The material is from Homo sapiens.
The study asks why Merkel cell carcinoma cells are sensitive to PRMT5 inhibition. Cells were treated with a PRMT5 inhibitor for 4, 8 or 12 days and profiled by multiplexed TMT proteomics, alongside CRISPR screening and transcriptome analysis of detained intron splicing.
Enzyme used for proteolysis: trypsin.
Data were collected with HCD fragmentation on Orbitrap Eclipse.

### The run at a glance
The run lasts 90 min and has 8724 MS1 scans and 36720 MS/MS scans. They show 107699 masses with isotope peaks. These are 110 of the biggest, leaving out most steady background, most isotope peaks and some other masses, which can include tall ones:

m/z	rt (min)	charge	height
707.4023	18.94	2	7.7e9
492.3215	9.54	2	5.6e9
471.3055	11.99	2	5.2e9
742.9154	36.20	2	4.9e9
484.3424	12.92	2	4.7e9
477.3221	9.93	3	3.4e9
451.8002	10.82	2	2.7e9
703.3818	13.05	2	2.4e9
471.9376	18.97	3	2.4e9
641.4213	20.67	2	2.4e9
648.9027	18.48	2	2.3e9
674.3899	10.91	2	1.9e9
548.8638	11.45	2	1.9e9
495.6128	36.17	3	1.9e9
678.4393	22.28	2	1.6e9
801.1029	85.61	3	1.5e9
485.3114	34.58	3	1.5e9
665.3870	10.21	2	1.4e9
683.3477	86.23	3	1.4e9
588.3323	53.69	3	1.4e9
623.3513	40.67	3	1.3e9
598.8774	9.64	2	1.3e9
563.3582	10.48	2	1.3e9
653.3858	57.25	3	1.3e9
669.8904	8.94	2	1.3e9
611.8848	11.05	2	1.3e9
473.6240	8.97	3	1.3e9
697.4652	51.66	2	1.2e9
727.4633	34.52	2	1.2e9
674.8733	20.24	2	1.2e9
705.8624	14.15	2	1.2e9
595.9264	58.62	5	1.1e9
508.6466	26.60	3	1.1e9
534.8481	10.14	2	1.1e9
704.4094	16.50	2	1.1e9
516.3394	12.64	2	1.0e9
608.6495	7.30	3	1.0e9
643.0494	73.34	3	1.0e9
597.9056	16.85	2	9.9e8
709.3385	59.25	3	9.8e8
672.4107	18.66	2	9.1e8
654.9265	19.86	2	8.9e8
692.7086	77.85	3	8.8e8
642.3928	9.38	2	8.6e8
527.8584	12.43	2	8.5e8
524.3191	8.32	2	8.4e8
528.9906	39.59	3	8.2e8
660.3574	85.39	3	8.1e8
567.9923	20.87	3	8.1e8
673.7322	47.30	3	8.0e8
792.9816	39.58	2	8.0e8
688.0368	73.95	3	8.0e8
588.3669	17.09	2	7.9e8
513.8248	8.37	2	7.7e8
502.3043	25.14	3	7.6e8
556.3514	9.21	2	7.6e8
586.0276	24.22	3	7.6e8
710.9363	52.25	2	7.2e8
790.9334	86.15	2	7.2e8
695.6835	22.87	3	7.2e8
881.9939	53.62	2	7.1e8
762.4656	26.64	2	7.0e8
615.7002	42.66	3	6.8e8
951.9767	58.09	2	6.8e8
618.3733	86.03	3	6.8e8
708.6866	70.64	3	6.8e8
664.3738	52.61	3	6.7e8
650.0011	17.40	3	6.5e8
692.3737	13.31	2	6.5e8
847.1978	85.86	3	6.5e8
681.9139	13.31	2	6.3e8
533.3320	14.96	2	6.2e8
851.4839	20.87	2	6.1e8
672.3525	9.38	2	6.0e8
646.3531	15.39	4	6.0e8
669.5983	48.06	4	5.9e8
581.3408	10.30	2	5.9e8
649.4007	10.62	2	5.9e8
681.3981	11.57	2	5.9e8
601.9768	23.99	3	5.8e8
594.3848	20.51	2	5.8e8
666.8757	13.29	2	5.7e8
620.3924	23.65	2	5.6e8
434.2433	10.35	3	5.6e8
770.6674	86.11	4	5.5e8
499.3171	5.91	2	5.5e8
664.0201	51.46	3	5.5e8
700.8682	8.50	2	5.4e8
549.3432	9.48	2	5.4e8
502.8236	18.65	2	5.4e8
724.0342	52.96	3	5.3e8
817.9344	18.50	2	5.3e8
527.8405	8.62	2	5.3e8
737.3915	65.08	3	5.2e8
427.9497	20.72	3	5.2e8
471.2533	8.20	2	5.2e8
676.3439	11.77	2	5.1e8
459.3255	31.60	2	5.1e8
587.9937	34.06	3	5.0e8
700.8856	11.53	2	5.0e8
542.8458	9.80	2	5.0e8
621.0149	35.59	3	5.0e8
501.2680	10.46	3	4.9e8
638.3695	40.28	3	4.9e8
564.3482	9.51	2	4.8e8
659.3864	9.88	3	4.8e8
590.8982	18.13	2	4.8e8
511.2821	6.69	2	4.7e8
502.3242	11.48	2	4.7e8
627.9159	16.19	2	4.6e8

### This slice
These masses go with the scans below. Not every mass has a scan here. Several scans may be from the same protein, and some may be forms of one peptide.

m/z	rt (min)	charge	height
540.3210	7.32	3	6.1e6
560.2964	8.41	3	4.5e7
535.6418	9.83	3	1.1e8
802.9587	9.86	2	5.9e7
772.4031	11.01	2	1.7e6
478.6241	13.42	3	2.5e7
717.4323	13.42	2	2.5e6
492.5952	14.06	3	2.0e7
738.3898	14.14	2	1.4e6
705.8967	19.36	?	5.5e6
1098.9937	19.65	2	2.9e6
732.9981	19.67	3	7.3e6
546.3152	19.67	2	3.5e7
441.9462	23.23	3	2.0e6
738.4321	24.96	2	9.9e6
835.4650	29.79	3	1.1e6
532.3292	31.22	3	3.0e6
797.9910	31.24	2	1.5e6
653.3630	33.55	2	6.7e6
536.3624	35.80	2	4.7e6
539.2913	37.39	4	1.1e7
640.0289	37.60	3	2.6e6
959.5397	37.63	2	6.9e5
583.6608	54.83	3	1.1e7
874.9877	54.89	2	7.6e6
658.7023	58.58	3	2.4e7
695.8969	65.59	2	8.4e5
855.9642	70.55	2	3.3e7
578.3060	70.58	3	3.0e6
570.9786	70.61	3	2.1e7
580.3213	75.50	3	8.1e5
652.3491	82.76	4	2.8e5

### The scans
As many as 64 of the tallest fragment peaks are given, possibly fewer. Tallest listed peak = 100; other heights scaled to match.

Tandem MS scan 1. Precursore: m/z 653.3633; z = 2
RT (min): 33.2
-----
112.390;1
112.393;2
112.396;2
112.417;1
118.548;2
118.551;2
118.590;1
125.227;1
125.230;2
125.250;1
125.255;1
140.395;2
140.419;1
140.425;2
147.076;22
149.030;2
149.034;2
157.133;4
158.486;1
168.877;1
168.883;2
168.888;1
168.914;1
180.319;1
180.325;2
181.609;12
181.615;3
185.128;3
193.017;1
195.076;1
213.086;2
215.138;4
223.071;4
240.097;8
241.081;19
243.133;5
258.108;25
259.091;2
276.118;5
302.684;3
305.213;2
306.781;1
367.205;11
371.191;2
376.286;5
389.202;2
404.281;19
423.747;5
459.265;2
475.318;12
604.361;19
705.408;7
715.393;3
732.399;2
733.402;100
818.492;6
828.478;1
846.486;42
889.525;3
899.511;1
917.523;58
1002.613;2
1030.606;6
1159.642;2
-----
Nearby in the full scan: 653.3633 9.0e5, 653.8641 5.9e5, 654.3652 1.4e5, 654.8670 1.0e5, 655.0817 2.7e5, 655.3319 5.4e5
Ions assigned:
147.076 y1
157.133 LA-CO internal
185.128 LA internal
215.138 EL-CO internal
243.133 EL internal
258.108 y2-H2O
259.091 y2-NH3
276.118 y2
305.213 cleaved tag
371.191 y3-H2O
376.286 a1
389.202 y3
404.281 b1
475.318 b2
604.361 b3
705.408 a4
715.393 b4-H2O
733.402 b4
818.492 a5
828.478 b5-H2O
846.486 b5
889.525 a6
899.511 b6-H2O
917.523 b6
1002.613 a7
1030.606 b7
1159.642 b8
Possible identities:
1. (+304.21)-VAEELALEQ (99%)
Protein: MICOS complex subunit MIC19 (CHCHD3, Q9NX63)

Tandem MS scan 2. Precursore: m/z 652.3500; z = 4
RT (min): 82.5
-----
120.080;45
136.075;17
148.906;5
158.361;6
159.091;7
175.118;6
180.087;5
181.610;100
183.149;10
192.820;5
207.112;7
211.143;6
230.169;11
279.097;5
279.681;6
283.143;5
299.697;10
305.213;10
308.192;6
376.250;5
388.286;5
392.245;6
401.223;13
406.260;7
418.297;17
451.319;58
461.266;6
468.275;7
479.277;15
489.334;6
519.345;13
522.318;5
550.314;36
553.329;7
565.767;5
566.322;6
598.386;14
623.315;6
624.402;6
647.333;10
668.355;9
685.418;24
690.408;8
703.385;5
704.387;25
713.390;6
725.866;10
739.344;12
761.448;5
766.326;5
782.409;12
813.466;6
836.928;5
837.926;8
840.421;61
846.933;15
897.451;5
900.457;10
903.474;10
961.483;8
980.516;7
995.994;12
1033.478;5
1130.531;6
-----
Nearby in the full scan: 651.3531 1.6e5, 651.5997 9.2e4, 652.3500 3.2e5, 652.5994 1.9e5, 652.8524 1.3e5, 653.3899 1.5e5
Ions assigned: nothing assigned
Possible identities: not identified

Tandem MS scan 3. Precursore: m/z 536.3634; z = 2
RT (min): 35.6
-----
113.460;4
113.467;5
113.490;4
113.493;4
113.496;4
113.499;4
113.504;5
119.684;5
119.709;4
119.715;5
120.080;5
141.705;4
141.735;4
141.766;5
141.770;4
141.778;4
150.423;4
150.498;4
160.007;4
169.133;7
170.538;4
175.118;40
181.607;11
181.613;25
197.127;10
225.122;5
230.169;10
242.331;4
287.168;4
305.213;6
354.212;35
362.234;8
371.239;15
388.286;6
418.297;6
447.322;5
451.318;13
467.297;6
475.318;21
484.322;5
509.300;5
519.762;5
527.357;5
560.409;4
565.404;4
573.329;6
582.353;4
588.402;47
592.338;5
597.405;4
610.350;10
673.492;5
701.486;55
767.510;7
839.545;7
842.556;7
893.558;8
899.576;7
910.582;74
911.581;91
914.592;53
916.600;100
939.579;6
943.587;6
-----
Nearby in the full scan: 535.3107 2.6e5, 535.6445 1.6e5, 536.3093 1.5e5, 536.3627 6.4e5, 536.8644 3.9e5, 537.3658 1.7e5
Ions assigned:
175.118 y1
305.213 cleaved tag
354.212 y3-NH3
362.234 b1
371.239 y3
447.322 a2
467.297 y4-NH3
475.318 b2
484.322 y4
527.357 prec-H2O^2
560.409 a3
588.402 b3
597.405 y5
673.492 a4
701.486 b4
Possible identities:
1. (+304.21)-GLILPVR (95%)
Protein: Testis-expressed protein 10 (TEX10, Q9NXF1)

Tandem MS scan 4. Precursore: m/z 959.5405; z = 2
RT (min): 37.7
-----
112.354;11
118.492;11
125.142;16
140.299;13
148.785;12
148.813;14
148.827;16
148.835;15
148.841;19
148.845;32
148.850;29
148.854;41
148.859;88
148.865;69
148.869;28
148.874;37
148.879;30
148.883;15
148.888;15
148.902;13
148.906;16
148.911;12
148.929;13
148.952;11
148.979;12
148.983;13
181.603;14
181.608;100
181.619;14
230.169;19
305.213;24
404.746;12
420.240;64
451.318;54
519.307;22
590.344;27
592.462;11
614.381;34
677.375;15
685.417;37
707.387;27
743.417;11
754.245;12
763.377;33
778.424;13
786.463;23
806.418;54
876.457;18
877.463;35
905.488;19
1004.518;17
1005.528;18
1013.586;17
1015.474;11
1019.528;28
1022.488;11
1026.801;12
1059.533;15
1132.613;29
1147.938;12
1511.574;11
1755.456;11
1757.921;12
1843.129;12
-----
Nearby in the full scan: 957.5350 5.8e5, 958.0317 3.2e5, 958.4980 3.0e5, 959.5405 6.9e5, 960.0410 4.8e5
Ions assigned:
305.213 cleaved tag
420.240 b1
451.318 y1
519.307 b2
590.344 b3
614.381 y2
677.375 b4
685.417 y3
778.424 a5
786.463 y4
806.418 b5
905.488 b6
1013.586 y6
1019.528 b7
1132.613 b8
Possible identities:
1. (+304.21)-DVASEVNLTAYK(+304.21) (99%)
Protein: ESF1 homolog (ESF1, Q9H501)

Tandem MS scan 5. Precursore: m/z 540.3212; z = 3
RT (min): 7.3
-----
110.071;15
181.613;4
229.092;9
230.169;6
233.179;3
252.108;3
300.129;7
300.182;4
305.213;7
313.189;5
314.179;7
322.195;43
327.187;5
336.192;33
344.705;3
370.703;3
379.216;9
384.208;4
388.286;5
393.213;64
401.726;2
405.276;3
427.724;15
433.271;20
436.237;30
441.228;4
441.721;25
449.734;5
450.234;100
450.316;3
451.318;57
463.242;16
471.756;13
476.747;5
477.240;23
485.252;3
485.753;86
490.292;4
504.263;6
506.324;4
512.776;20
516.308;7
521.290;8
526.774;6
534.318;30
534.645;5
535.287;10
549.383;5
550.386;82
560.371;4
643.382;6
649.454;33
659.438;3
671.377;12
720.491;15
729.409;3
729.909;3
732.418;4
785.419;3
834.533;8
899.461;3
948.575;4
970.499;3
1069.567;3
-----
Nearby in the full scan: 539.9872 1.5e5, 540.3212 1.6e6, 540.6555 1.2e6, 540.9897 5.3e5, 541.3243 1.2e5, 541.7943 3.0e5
Ions assigned:
110.071 Imm-H
229.092 NN internal
252.108 HN internal
300.129 NNA internal
305.213 cleaved tag
327.187 b3-H2O^2
336.192 b3^2
384.208 b4-H2O^2
393.213 b4^2
405.276 a1
433.271 b1
441.228 b5-H2O^2
441.721 b5-NH3^2
450.234 b5^2
451.318 y1
476.747 b6-H2O^2
477.240 b6-NH3^2
485.753 b6^2
506.324 a2
516.308 b2-H2O
526.774 b7-NH3^2
534.318 b2
534.645 prec-NH3^3
535.287 b7^2
550.386 y2
643.382 a3
649.454 y3
671.377 b3
720.491 y4
785.419 b4
834.533 y5
899.461 b5
948.575 y6
970.499 b6
1069.567 b7
Possible identities:
1. (+304.21)-QTHNNAVVK(+304.21) (99%)
Protein: Hexokinase-1 (HK1, P19367)

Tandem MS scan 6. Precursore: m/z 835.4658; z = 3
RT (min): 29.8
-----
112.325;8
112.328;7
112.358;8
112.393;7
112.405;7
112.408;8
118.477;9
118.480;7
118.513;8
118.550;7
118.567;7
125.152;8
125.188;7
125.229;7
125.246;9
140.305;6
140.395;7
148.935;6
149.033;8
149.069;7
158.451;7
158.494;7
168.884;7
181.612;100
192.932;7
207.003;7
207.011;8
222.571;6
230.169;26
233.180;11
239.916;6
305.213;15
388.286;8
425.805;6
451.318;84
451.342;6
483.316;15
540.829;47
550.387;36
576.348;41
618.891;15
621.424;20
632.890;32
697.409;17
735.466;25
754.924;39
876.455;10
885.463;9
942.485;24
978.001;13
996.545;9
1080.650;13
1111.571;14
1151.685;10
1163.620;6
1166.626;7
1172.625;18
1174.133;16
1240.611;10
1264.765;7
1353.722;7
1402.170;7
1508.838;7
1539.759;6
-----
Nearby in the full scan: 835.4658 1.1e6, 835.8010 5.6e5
Ions assigned:
305.213 cleaved tag
425.805 b2^2
451.318 y1
483.316 b3^2
540.829 b4^2
550.387 y2
576.348 b5^2
621.424 y3
632.890 b6^2
697.409 b7^2
735.466 y4
754.924 b8^2
876.455 b10-H2O^2
885.463 b10^2
942.485 b11^2
978.001 b12^2
996.545 y6
1080.650 b4
1111.571 y7
1151.685 b5
1240.611 y8
1264.765 b6
1508.838 b8
1539.759 y11
Possible identities:
1. (+304.21)-K(+304.21)LDDAIEDC(+57.02)TNAVK(+304.21) (99%)
Protein: DnaJ homolog subfamily C member 7 (DNAJC7, Q99615)

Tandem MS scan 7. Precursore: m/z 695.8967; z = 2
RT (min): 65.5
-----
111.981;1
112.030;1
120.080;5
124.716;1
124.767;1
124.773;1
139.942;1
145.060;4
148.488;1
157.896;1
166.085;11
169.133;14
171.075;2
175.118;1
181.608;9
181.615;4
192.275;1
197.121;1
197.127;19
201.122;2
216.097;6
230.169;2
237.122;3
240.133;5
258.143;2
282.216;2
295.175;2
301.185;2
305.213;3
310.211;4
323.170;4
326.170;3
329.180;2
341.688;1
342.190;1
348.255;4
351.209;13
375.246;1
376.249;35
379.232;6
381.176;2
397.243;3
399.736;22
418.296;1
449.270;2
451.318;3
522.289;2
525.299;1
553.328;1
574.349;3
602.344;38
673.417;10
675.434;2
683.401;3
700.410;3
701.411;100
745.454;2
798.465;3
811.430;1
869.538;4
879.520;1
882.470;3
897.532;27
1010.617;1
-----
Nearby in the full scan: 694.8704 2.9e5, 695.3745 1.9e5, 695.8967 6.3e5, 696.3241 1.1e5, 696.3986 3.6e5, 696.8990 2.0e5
Ions assigned: nothing assigned
Possible identities: unknown

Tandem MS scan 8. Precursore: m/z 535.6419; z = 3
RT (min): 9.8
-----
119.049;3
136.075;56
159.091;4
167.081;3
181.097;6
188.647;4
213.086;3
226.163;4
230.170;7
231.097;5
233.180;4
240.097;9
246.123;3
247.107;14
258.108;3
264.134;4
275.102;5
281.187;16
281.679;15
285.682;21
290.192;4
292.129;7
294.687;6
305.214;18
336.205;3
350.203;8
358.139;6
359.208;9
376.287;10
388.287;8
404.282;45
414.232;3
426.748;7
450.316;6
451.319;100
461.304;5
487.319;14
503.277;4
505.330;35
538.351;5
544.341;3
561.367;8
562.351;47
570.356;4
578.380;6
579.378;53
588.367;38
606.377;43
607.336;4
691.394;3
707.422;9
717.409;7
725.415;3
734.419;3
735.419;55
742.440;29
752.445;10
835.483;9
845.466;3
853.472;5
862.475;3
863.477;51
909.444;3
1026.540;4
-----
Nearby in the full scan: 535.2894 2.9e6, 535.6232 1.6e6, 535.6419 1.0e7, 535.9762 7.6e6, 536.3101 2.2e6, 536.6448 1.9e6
Ions assigned:
136.075 Imm-Y
213.086 TE-H2O internal
226.163 y1^2
231.097 TE internal
240.097 EQ-H2O internal
258.108 EQ internal
264.134 QY-CO internal
281.679 y2-NH3^2
290.192 y2^2
292.129 QY internal
305.214 cleaved tag
376.287 a1
404.282 b1
451.319 y1
487.319 b2-H2O
505.330 b2
561.367 y2-H2O
562.351 y2-NH3
578.380 a3
579.378 y2
588.367 b3-H2O
606.377 b3
707.422 a4
717.409 b4-H2O
725.415 y3-NH3
735.419 b4
742.440 y3
835.483 a5
845.466 b5-H2O
853.472 y4-NH3
863.477 b5
1026.540 b6
Possible identities:
1. (+304.21)-VTTEQYQK(+304.21) (99%)
Protein: MICOS complex subunit MIC19 (CHCHD3, Q9NX63)

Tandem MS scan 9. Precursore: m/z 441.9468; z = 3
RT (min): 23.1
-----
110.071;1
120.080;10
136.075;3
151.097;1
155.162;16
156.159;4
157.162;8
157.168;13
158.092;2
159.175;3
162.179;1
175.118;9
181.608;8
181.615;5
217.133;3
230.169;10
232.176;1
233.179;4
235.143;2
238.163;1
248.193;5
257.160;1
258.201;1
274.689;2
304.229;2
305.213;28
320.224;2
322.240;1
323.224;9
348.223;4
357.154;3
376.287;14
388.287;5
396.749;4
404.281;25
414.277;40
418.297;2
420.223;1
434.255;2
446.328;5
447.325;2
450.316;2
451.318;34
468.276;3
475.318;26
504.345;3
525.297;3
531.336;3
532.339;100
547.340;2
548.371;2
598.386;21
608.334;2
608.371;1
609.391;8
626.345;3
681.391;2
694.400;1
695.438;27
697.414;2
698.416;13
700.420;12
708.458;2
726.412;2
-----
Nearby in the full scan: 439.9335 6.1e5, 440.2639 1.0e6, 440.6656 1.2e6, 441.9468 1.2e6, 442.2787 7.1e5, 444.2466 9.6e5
Ions assigned:
120.080 Imm-F
305.213 cleaved tag
348.223 y3^2
376.287 a1
396.749 y4^2
404.281 b1
447.325 a2
451.318 y1
475.318 b2
504.345 a3
532.339 b3
598.386 y2
695.438 y3
Possible identities:
1. (+304.21)-VAGPPFK(+304.21) (98%)
Protein: Mediator of RNA polymerase II transcription subunit 14 (MED14, O60244)

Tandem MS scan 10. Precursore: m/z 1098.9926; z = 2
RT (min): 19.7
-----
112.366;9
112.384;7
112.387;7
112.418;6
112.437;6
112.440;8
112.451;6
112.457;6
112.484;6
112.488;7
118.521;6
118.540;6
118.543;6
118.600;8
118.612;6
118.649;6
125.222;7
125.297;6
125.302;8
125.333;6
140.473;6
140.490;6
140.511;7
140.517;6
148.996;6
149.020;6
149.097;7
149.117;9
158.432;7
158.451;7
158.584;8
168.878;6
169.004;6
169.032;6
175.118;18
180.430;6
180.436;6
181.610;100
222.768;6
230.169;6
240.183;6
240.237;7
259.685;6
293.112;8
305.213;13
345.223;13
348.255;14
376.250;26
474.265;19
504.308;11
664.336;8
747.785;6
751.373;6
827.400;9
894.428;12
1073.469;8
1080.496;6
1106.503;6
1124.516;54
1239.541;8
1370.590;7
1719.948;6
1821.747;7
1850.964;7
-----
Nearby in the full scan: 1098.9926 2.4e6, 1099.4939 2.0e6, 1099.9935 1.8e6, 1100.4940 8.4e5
Ions assigned:
175.118 y1
305.213 cleaved tag
345.223 y3
348.255 a1
376.250 b1
474.265 y4
504.308 b2
664.336 b3
827.400 b4
894.428 y7
1073.469 b6
1106.503 y9-H2O
1124.516 y9
1239.541 y10
1370.590 y11
1821.747 y14
Possible identities:
1. (+304.21)-AQC(+57.02)YMDTEQYEEAVR (99%)
Protein: DnaJ homolog subfamily C member 7 (DNAJC7, Q99615)

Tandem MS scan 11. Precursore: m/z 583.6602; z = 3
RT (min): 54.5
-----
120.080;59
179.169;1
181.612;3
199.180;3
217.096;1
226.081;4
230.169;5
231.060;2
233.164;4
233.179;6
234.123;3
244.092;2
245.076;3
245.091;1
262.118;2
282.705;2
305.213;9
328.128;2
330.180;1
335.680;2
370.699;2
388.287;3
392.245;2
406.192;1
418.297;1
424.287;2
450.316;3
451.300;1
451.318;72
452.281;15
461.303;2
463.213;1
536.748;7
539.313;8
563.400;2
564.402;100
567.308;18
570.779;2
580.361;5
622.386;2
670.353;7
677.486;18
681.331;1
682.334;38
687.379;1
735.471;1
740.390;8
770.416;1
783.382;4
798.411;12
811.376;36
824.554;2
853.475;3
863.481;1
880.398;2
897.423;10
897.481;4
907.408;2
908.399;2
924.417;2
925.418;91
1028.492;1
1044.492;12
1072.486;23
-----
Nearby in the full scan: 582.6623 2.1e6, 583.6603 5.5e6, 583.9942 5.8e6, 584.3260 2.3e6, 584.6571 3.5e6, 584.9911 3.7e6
Ions assigned:
120.080 Imm-F
226.081 EN-H2O internal
231.060 DD internal
234.123 NF-CO internal
244.092 EN internal
245.076 DE internal
262.118 NF internal
282.705 y2^2
305.213 cleaved tag
424.287 a1
451.318 y1
452.281 b1
539.313 a2
564.402 y2
567.308 b2
677.486 y3
682.334 b3
783.382 a4
811.376 b4
824.554 y4
897.423 a5
907.408 b5-H2O
908.399 b5-NH3
925.418 b5
1044.492 a6
1072.486 b6
Possible identities:
1. (+304.21)-FDDENFILK(+304.21) (99%)
Protein: Peptidyl-prolyl cis-trans isomerase E (PPIE, Q9UNP9)

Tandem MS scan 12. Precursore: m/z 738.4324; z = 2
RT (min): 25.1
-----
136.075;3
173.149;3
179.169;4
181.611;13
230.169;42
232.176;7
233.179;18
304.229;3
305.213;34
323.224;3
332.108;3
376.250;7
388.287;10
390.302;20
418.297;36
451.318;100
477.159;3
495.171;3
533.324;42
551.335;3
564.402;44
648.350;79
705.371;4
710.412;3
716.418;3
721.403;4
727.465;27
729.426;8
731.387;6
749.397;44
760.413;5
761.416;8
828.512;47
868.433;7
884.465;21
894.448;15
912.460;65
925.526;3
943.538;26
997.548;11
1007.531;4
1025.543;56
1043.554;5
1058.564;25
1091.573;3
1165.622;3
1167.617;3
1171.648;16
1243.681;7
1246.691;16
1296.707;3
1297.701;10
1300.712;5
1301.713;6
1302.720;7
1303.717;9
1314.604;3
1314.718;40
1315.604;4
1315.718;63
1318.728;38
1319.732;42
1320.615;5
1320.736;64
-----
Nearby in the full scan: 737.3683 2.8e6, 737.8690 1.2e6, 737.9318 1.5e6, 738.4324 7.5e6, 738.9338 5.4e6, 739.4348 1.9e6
Ions assigned:
136.075 Imm-Y
305.213 cleaved tag
332.108 DDT internal
390.302 a1
418.297 b1
451.318 y1
495.171 DDTY internal
533.324 b2
564.402 y2
648.350 b3
721.403 a4
727.465 y3
729.426 prec-H2O^2
731.387 b4-H2O
749.397 b4
828.512 y4
884.465 a5
894.448 b5-H2O
912.460 b5
925.526 y5-H2O
943.538 y5
997.548 a6
1007.531 b6-H2O
1025.543 b6
1058.564 y6
Possible identities:
1. (+304.21)-LDDTYIK(+304.21) (99%)
Protein: DnaJ homolog subfamily C member 7 (DNAJC7, Q99615)

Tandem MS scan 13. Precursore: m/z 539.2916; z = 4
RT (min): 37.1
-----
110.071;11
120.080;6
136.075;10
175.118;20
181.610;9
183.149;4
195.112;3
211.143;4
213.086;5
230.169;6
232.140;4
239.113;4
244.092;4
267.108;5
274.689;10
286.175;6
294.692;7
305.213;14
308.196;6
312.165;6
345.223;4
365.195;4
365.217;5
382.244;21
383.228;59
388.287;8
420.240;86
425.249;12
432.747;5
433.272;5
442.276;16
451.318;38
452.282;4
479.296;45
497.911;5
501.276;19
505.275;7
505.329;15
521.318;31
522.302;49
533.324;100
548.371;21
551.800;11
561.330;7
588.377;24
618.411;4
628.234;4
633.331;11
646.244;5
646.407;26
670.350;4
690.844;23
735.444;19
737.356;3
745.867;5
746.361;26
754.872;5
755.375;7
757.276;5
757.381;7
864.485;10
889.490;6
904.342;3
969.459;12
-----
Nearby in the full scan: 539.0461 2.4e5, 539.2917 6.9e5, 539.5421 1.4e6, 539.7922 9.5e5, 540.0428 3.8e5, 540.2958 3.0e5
Ions assigned:
110.071 Imm-H
120.080 Imm-F
136.075 Imm-Y
239.113 TH internal
244.092 QD internal
267.108 HE internal
286.175 y2-NH3^2
294.692 y2^2
305.213 cleaved tag
420.240 b1
432.747 y4^2
451.318 y1
501.276 y5^2
505.329 a2
533.324 b2
551.800 y6^2
588.377 y2
618.411 a3
633.331 y7^2
646.407 b3
690.844 y8^2
735.444 y3
745.867 y9-H2O^2
746.361 y9-NH3^2
754.872 y9^2
755.375 y9^2 13C
864.485 y4
889.490 b5
Possible identities:
1. (+304.21)-DILQDYTHEFHK(+304.21) (99%)
Protein: Golgi SNAP receptor complex member 1 (GOSR1, O95249)

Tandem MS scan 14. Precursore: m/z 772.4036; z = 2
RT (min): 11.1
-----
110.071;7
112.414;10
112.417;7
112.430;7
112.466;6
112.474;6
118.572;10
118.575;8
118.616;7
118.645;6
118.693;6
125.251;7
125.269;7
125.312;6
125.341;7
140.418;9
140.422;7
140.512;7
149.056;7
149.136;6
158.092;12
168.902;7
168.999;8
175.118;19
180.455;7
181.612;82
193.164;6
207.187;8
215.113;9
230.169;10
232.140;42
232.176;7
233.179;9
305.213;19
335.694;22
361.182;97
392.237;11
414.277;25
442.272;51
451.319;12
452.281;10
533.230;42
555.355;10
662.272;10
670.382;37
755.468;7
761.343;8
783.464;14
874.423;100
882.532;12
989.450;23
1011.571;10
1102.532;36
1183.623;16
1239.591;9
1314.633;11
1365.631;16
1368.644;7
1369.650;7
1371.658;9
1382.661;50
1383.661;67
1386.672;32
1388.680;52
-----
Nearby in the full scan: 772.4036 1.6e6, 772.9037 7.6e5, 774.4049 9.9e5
Ions assigned:
110.071 Imm-H
158.092 y1-NH3
175.118 y1
215.113 y2-NH3
232.140 y2
305.213 cleaved tag
361.182 y3
414.277 a1
442.272 b1
533.230 y5
555.355 b2
662.272 y6
670.382 b3
755.468 a4
761.343 y7
783.464 b4
874.423 y8
882.532 b5
989.450 y9
1011.571 b6
1102.532 y10
1183.623 b8
Possible identities:
1. (+304.21)-HIDLVEGDEGR (99%)
Protein: Hexokinase-1 (HK1, P19367)

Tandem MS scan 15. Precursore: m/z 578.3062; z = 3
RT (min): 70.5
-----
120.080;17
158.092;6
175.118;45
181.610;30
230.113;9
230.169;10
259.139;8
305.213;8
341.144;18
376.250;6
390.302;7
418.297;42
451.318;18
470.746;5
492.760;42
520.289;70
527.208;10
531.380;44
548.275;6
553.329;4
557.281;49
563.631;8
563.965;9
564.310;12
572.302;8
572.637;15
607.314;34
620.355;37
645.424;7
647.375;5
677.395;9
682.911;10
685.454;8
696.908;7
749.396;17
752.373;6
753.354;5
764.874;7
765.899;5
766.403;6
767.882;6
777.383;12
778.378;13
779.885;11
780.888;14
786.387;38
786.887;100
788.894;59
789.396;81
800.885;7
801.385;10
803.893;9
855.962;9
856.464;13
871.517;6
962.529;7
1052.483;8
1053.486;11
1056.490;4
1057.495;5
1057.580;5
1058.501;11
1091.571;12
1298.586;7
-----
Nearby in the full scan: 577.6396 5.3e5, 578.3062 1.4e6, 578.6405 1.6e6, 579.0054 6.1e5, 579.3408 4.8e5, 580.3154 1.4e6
Ions assigned:
158.092 y1-NH3
175.118 y1
259.139 y2-NH3
305.213 cleaved tag
390.302 a1
418.297 b1
520.289 y4
548.275 y9-H2O^2
557.281 y9^2
572.302 prec-H2O^3
572.637 prec-H2O^3 13C
620.355 b3
962.529 y8
1298.586 y11-NH3
Possible identities:
1. (+304.21)-LSDETLIDIMTR plus a sodium ion in place of a proton (+21.982 Da), site not determined (40%)
Protein: Hexokinase-1 (HK1, P19367), if the peptide is right

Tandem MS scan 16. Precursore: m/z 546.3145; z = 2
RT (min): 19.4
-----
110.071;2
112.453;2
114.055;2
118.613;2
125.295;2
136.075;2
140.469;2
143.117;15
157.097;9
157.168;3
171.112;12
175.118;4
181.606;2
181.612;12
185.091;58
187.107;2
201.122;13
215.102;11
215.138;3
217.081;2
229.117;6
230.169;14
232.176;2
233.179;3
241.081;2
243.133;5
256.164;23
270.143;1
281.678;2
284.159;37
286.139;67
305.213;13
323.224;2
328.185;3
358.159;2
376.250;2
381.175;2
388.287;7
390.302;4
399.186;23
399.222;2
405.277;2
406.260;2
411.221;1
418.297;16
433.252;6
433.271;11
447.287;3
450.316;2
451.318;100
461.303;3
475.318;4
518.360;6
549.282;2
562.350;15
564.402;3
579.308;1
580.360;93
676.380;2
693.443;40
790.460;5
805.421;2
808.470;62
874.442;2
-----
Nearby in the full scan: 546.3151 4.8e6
Ions assigned:
114.055 b1
143.117 AV-CO internal
157.097 a2
171.112 AV internal
185.091 b2
187.107 VD-CO internal
201.122 DL-CO internal
215.102 VD internal
215.138 LE-CO internal
229.117 DL internal
243.133 LE internal
256.164 a3
284.159 b3
286.139 AVD internal
305.213 cleaved tag
328.185 VDL internal
358.159 DLE internal
381.175 b4-H2O
399.186 b4
399.222 AVDL internal
451.318 y1
562.350 y2-H2O
580.360 y2
693.443 y3
790.460 y4-H2O
808.470 y4
Possible identities:
1. (+42.01)-AAVDLEK(+304.21) (99%)
Protein: ATP-dependent 6-phosphofructokinase, liver type (PFKL, P17858)

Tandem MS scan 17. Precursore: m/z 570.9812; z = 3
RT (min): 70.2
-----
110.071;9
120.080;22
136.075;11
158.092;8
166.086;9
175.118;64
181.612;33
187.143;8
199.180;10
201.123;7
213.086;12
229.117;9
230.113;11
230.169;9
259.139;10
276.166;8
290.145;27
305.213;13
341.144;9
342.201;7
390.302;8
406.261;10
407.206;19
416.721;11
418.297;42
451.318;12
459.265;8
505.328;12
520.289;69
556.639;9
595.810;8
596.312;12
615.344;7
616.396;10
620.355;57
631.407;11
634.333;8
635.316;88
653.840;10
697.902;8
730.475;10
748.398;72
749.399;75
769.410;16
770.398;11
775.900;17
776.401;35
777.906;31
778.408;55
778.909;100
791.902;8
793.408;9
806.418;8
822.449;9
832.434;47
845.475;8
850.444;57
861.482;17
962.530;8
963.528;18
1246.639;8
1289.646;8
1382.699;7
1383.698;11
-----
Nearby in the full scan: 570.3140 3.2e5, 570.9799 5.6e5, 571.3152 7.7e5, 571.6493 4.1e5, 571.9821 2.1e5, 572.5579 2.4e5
Ions assigned:
158.092 y1-NH3
175.118 y1
201.123 ID-CO internal
229.117 ID internal
259.139 y2-NH3
276.166 y2
305.213 cleaved tag
342.201 LID internal
390.302 a1
407.206 y3
418.297 b1
505.328 b2
520.289 y4
620.355 b3
635.316 y5
748.398 y6
749.399 b4
822.449 a5
832.434 b5-H2O
850.444 b5
861.482 y7
962.530 y8
963.528 b6
Possible identities:
1. (+304.21)-LSDETLIDIMTR (99%)
Protein: Hexokinase-1 (HK1, P19367)

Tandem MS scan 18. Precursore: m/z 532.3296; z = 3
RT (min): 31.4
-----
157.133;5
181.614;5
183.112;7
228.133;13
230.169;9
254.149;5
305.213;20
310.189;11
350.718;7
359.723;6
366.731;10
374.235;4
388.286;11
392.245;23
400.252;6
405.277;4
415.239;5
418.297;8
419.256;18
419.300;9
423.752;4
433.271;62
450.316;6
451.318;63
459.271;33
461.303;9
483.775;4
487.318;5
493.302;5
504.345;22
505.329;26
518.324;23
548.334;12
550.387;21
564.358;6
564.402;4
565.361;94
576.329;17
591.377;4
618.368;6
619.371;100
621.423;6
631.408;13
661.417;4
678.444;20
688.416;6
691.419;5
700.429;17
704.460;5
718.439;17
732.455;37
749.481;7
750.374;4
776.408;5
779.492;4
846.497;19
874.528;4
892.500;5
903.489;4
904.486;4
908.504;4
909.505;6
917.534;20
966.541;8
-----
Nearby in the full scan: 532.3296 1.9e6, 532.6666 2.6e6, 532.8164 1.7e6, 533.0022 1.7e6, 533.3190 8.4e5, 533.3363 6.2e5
Ions assigned:
228.133 GAV internal
305.213 cleaved tag
310.189 y3-NH3^2
366.731 y4-NH3^2
392.245 b1
423.752 y5-NH3^2
451.318 y1
487.318 b2-H2O
505.329 b2
619.371 y3-NH3
704.460 a5
732.455 b5
749.481 y4
846.497 b6
Possible identities:
1. (+304.21)-SLGAVNLQGK(+304.21) (98%)
Protein: Golgi-associated RAB2 interactor protein 4 (GARIN4, Q8IYT1)

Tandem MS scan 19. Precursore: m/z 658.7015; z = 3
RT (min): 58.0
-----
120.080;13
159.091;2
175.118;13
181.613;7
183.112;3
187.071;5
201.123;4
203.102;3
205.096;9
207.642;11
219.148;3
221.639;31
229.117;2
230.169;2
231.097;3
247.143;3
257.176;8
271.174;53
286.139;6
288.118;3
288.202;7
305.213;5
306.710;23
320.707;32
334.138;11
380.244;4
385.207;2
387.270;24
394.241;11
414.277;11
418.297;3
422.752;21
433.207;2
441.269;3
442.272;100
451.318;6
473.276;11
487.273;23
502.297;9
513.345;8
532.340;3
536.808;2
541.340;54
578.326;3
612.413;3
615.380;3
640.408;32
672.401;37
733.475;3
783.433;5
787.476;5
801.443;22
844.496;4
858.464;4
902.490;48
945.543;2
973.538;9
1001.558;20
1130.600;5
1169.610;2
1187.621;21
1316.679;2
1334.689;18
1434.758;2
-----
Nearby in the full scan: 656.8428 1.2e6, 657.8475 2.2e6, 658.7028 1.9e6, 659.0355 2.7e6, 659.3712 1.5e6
Ions assigned:
120.080 Imm-F
175.118 y1
183.112 VT-H2O internal
187.071 GE internal
201.123 VT internal
203.102 TE-CO internal
205.096 FG internal
219.148 VF-CO internal
221.639 b1^2
229.117 EV internal
231.097 TE internal
247.143 VF internal
271.174 b2^2
286.139 GEV internal
288.118 TEG internal
288.202 y2
305.213 cleaved tag
320.707 b3^2
334.138 FGE internal
385.207 GLDV internal
387.270 y3
394.241 b4^2
414.277 a1
422.752 b5^2
433.207 VFGE internal
441.269 LDVL internal
442.272 b1
487.273 b6^2
502.297 y4
513.345 a2
536.808 b7^2
541.340 b2
578.326 b8-H2O^2
612.413 a3
615.380 y5
640.408 b3
672.401 y6
783.433 y7-H2O
787.476 b4
801.443 y7
844.496 b5
902.490 y8
945.543 a6
973.538 b6
1001.558 y9
1130.600 y10
1169.610 y11-H2O
1187.621 y11
1316.679 y12-H2O
1334.689 y12
Possible identities:
1. (+304.21)-HVVFGEVTEGLDVLR (99%)
Protein: Peptidyl-prolyl cis-trans isomerase E (PPIE, Q9UNP9)

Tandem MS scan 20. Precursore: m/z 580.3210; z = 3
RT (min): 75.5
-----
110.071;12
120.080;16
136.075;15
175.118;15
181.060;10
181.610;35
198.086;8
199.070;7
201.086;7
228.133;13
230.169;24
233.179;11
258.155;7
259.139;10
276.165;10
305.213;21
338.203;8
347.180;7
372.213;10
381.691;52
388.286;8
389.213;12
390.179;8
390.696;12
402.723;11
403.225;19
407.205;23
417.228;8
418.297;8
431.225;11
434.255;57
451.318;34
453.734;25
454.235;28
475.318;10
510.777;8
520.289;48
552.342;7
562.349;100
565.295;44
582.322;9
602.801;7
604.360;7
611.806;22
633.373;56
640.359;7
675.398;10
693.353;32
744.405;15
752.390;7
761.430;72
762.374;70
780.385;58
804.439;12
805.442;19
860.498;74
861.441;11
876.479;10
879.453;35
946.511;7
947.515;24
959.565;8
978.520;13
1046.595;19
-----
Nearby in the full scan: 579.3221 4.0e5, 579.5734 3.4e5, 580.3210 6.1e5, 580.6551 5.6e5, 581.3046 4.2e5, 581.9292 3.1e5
Ions assigned:
175.118 y1
228.133 VQ internal
258.155 y2-H2O
259.139 y2-NH3
276.165 y2
305.213 cleaved tag
372.213 y6-H2O^2
390.179 y3-NH3
407.205 y3
434.255 b1
520.289 y4
565.295 b2
633.373 y5
693.353 b3
744.405 y6-NH3
752.390 a4
761.430 y6
762.374 b4-H2O
780.385 b4
860.498 y7
861.441 b5-H2O
879.453 b5
959.565 y8
978.520 b6
1046.595 y9
Possible identities:
1. (+304.21)-EMQSVVQLIMTR (99%)
Protein: ESF1 homolog (ESF1, Q9H501)

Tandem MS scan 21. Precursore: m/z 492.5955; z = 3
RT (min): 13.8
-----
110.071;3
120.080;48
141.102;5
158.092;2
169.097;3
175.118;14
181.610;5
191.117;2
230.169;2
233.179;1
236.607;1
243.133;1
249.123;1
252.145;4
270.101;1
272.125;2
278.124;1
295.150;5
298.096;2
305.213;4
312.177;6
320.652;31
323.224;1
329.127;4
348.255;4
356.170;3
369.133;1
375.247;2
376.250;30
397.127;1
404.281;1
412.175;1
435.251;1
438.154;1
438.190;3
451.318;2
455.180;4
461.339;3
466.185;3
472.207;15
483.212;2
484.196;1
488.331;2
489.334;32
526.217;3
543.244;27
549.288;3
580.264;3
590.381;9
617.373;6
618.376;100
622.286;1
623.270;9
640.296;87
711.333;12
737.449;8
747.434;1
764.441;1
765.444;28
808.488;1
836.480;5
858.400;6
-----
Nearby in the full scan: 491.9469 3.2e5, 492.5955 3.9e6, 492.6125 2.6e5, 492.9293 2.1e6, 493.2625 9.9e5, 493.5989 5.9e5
Ions assigned:
110.071 Imm-H
120.080 Imm-F
141.102 AP-CO internal
158.092 y1-NH3
169.097 AP internal
175.118 y1
236.607 y3^2
243.133 LE internal
270.101 C(+57.02)H-CO internal
272.125 y4^2
295.150 y2-NH3
298.096 C(+57.02)H internal
305.213 cleaved tag
312.177 y2
320.652 y5^2
329.127 PAC(+57.02) internal
348.255 a1
356.170 y6^2
369.133 AC(+57.02)H internal
376.250 b1
455.180 y3-NH3
461.339 a2
466.185 PAC(+57.02)H internal
472.207 y3
489.334 b2
526.217 y4-NH3
543.244 y4
590.381 a3
618.376 b3
623.270 y5-NH3
640.296 y5
711.333 y6
737.449 a4
747.434 b4-H2O
765.444 b4
808.488 a5
836.480 b5
858.400 y7
Possible identities:
1. (+304.21)-ALEFAPAC(+57.02)HR (99%)
Protein: DnaJ homolog subfamily C member 7 (DNAJC7, Q99615)

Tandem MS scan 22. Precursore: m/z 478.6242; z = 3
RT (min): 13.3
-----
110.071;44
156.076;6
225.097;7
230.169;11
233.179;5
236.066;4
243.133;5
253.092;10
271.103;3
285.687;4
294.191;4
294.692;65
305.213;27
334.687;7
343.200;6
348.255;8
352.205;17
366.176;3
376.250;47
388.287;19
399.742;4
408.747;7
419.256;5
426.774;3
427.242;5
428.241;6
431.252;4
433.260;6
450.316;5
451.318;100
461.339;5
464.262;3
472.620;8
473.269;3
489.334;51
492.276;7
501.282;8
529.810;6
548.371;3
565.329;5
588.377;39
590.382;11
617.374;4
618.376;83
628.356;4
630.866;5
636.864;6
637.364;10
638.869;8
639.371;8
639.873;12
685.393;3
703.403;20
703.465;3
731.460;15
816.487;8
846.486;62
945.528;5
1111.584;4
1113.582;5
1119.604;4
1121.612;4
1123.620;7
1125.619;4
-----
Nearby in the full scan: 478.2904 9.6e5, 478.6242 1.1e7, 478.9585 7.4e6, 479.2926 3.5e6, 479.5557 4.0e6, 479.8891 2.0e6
Ions assigned:
110.071 Imm-H
225.097 DH-CO internal
243.133 LE internal
253.092 DH internal
294.692 y2^2
305.213 cleaved tag
343.200 y3-H2O^2
348.255 a1
352.205 y3^2
366.176 LDH internal
376.250 b1
399.742 y4-H2O^2
408.747 y4^2
451.318 y1
461.339 a2
464.262 y5-H2O^2
472.620 prec-H2O^3
473.269 y5^2
489.334 b2
492.276 b6^2
529.810 y6^2
588.377 y2
590.382 a3
618.376 b3
685.393 y3-H2O
703.403 y3
703.465 a4
731.460 b4
816.487 y4
846.486 b5
945.528 y5
Possible identities:
1. (+304.21)-ALELDHK(+304.21) (99%)
Protein: DnaJ homolog subfamily C member 7 (DNAJC7, Q99615)

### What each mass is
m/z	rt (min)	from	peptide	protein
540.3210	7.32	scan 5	(+304.21)-QTHNNAVVK(+304.21)	HK1
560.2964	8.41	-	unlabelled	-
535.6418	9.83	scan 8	(+304.21)-VTTEQYQK(+304.21)	CHCHD3
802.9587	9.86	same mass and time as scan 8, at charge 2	(+304.21)-VTTEQYQK(+304.21)	CHCHD3
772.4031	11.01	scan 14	(+304.21)-HIDLVEGDEGR	HK1
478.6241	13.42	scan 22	(+304.21)-ALELDHK(+304.21)	DNAJC7
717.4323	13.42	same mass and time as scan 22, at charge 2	(+304.21)-ALELDHK(+304.21)	DNAJC7
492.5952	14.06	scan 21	(+304.21)-ALEFAPAC(+57.02)HR	DNAJC7
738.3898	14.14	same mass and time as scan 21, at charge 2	(+304.21)-ALEFAPAC(+57.02)HR	DNAJC7
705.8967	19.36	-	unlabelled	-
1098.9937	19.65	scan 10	(+304.21)-AQC(+57.02)YMDTEQYEEAVR	DNAJC7
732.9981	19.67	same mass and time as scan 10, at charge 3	(+304.21)-AQC(+57.02)YMDTEQYEEAVR	DNAJC7
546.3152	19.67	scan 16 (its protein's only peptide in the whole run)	(+42.01)-AAVDLEK(+304.21)	PFKL (rests on one peptide)
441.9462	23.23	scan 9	(+304.21)-VAGPPFK(+304.21)	MED14
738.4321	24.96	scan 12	(+304.21)-LDDTYIK(+304.21)	DNAJC7
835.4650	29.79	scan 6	(+304.21)-K(+304.21)LDDAIEDC(+57.02)TNAVK(+304.21)	DNAJC7
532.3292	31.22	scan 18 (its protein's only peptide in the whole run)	(+304.21)-SLGAVNLQGK(+304.21)	GARIN4 (rests on one peptide)
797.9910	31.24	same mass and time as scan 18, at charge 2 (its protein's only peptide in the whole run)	(+304.21)-SLGAVNLQGK(+304.21)	GARIN4 (rests on one peptide)
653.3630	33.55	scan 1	(+304.21)-VAEELALEQ	CHCHD3
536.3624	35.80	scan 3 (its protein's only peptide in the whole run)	(+304.21)-GLILPVR	TEX10 (rests on one peptide)
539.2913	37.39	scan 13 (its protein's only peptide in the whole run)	(+304.21)-DILQDYTHEFHK(+304.21)	GOSR1 (rests on one peptide)
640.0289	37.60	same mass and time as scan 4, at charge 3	(+304.21)-DVASEVNLTAYK(+304.21)	ESF1
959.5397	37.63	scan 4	(+304.21)-DVASEVNLTAYK(+304.21)	ESF1
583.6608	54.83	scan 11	(+304.21)-FDDENFILK(+304.21)	PPIE
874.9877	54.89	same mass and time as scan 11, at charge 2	(+304.21)-FDDENFILK(+304.21)	PPIE
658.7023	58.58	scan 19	(+304.21)-HVVFGEVTEGLDVLR	PPIE
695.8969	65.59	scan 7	unlabelled	-
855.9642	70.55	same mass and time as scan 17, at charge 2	(+304.21)-LSDETLIDIMTR	HK1
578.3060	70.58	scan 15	(+304.21)-LSDETLIDIMTR + a sodium ion in place of a proton (+21.982 Da) (site open) (only a guess)	HK1, if the peptide is right
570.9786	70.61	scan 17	(+304.21)-LSDETLIDIMTR	HK1
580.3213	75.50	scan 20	(+304.21)-EMQSVVQLIMTR	ESF1
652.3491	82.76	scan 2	unlabelled	-

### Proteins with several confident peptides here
- Scans 1 and 8: 2 peptides of MICOS complex subunit MIC19 (CHCHD3, Q9NX63). These scans cover residues 66-74 and 158-165 of its 227 residues.
- Scans 4 and 20: 2 peptides of ESF1 homolog (ESF1, Q9H501). These scans cover residues 209-220 and 482-493 of its 851 residues.
- Scans 5, 14 and 17: 3 peptides of Hexokinase-1 (HK1, P19367). These scans cover residues 31-42, 244-254 and 502-510 of its 917 residues. Scan 15 may belong here too.
- Scans 6, 10, 12, 21 and 22: 5 peptides of DnaJ homolog subfamily C member 7 (DNAJC7, Q99615). These scans cover residues 122-128, 168-177, 309-329 and 335-349 of its 494 residues.
- Scans 11 and 19: 2 peptides of Peptidyl-prolyl cis-trans isomerase E (PPIE, Q9UNP9). These scans cover residues 219-227 and 262-276 of its 301 residues.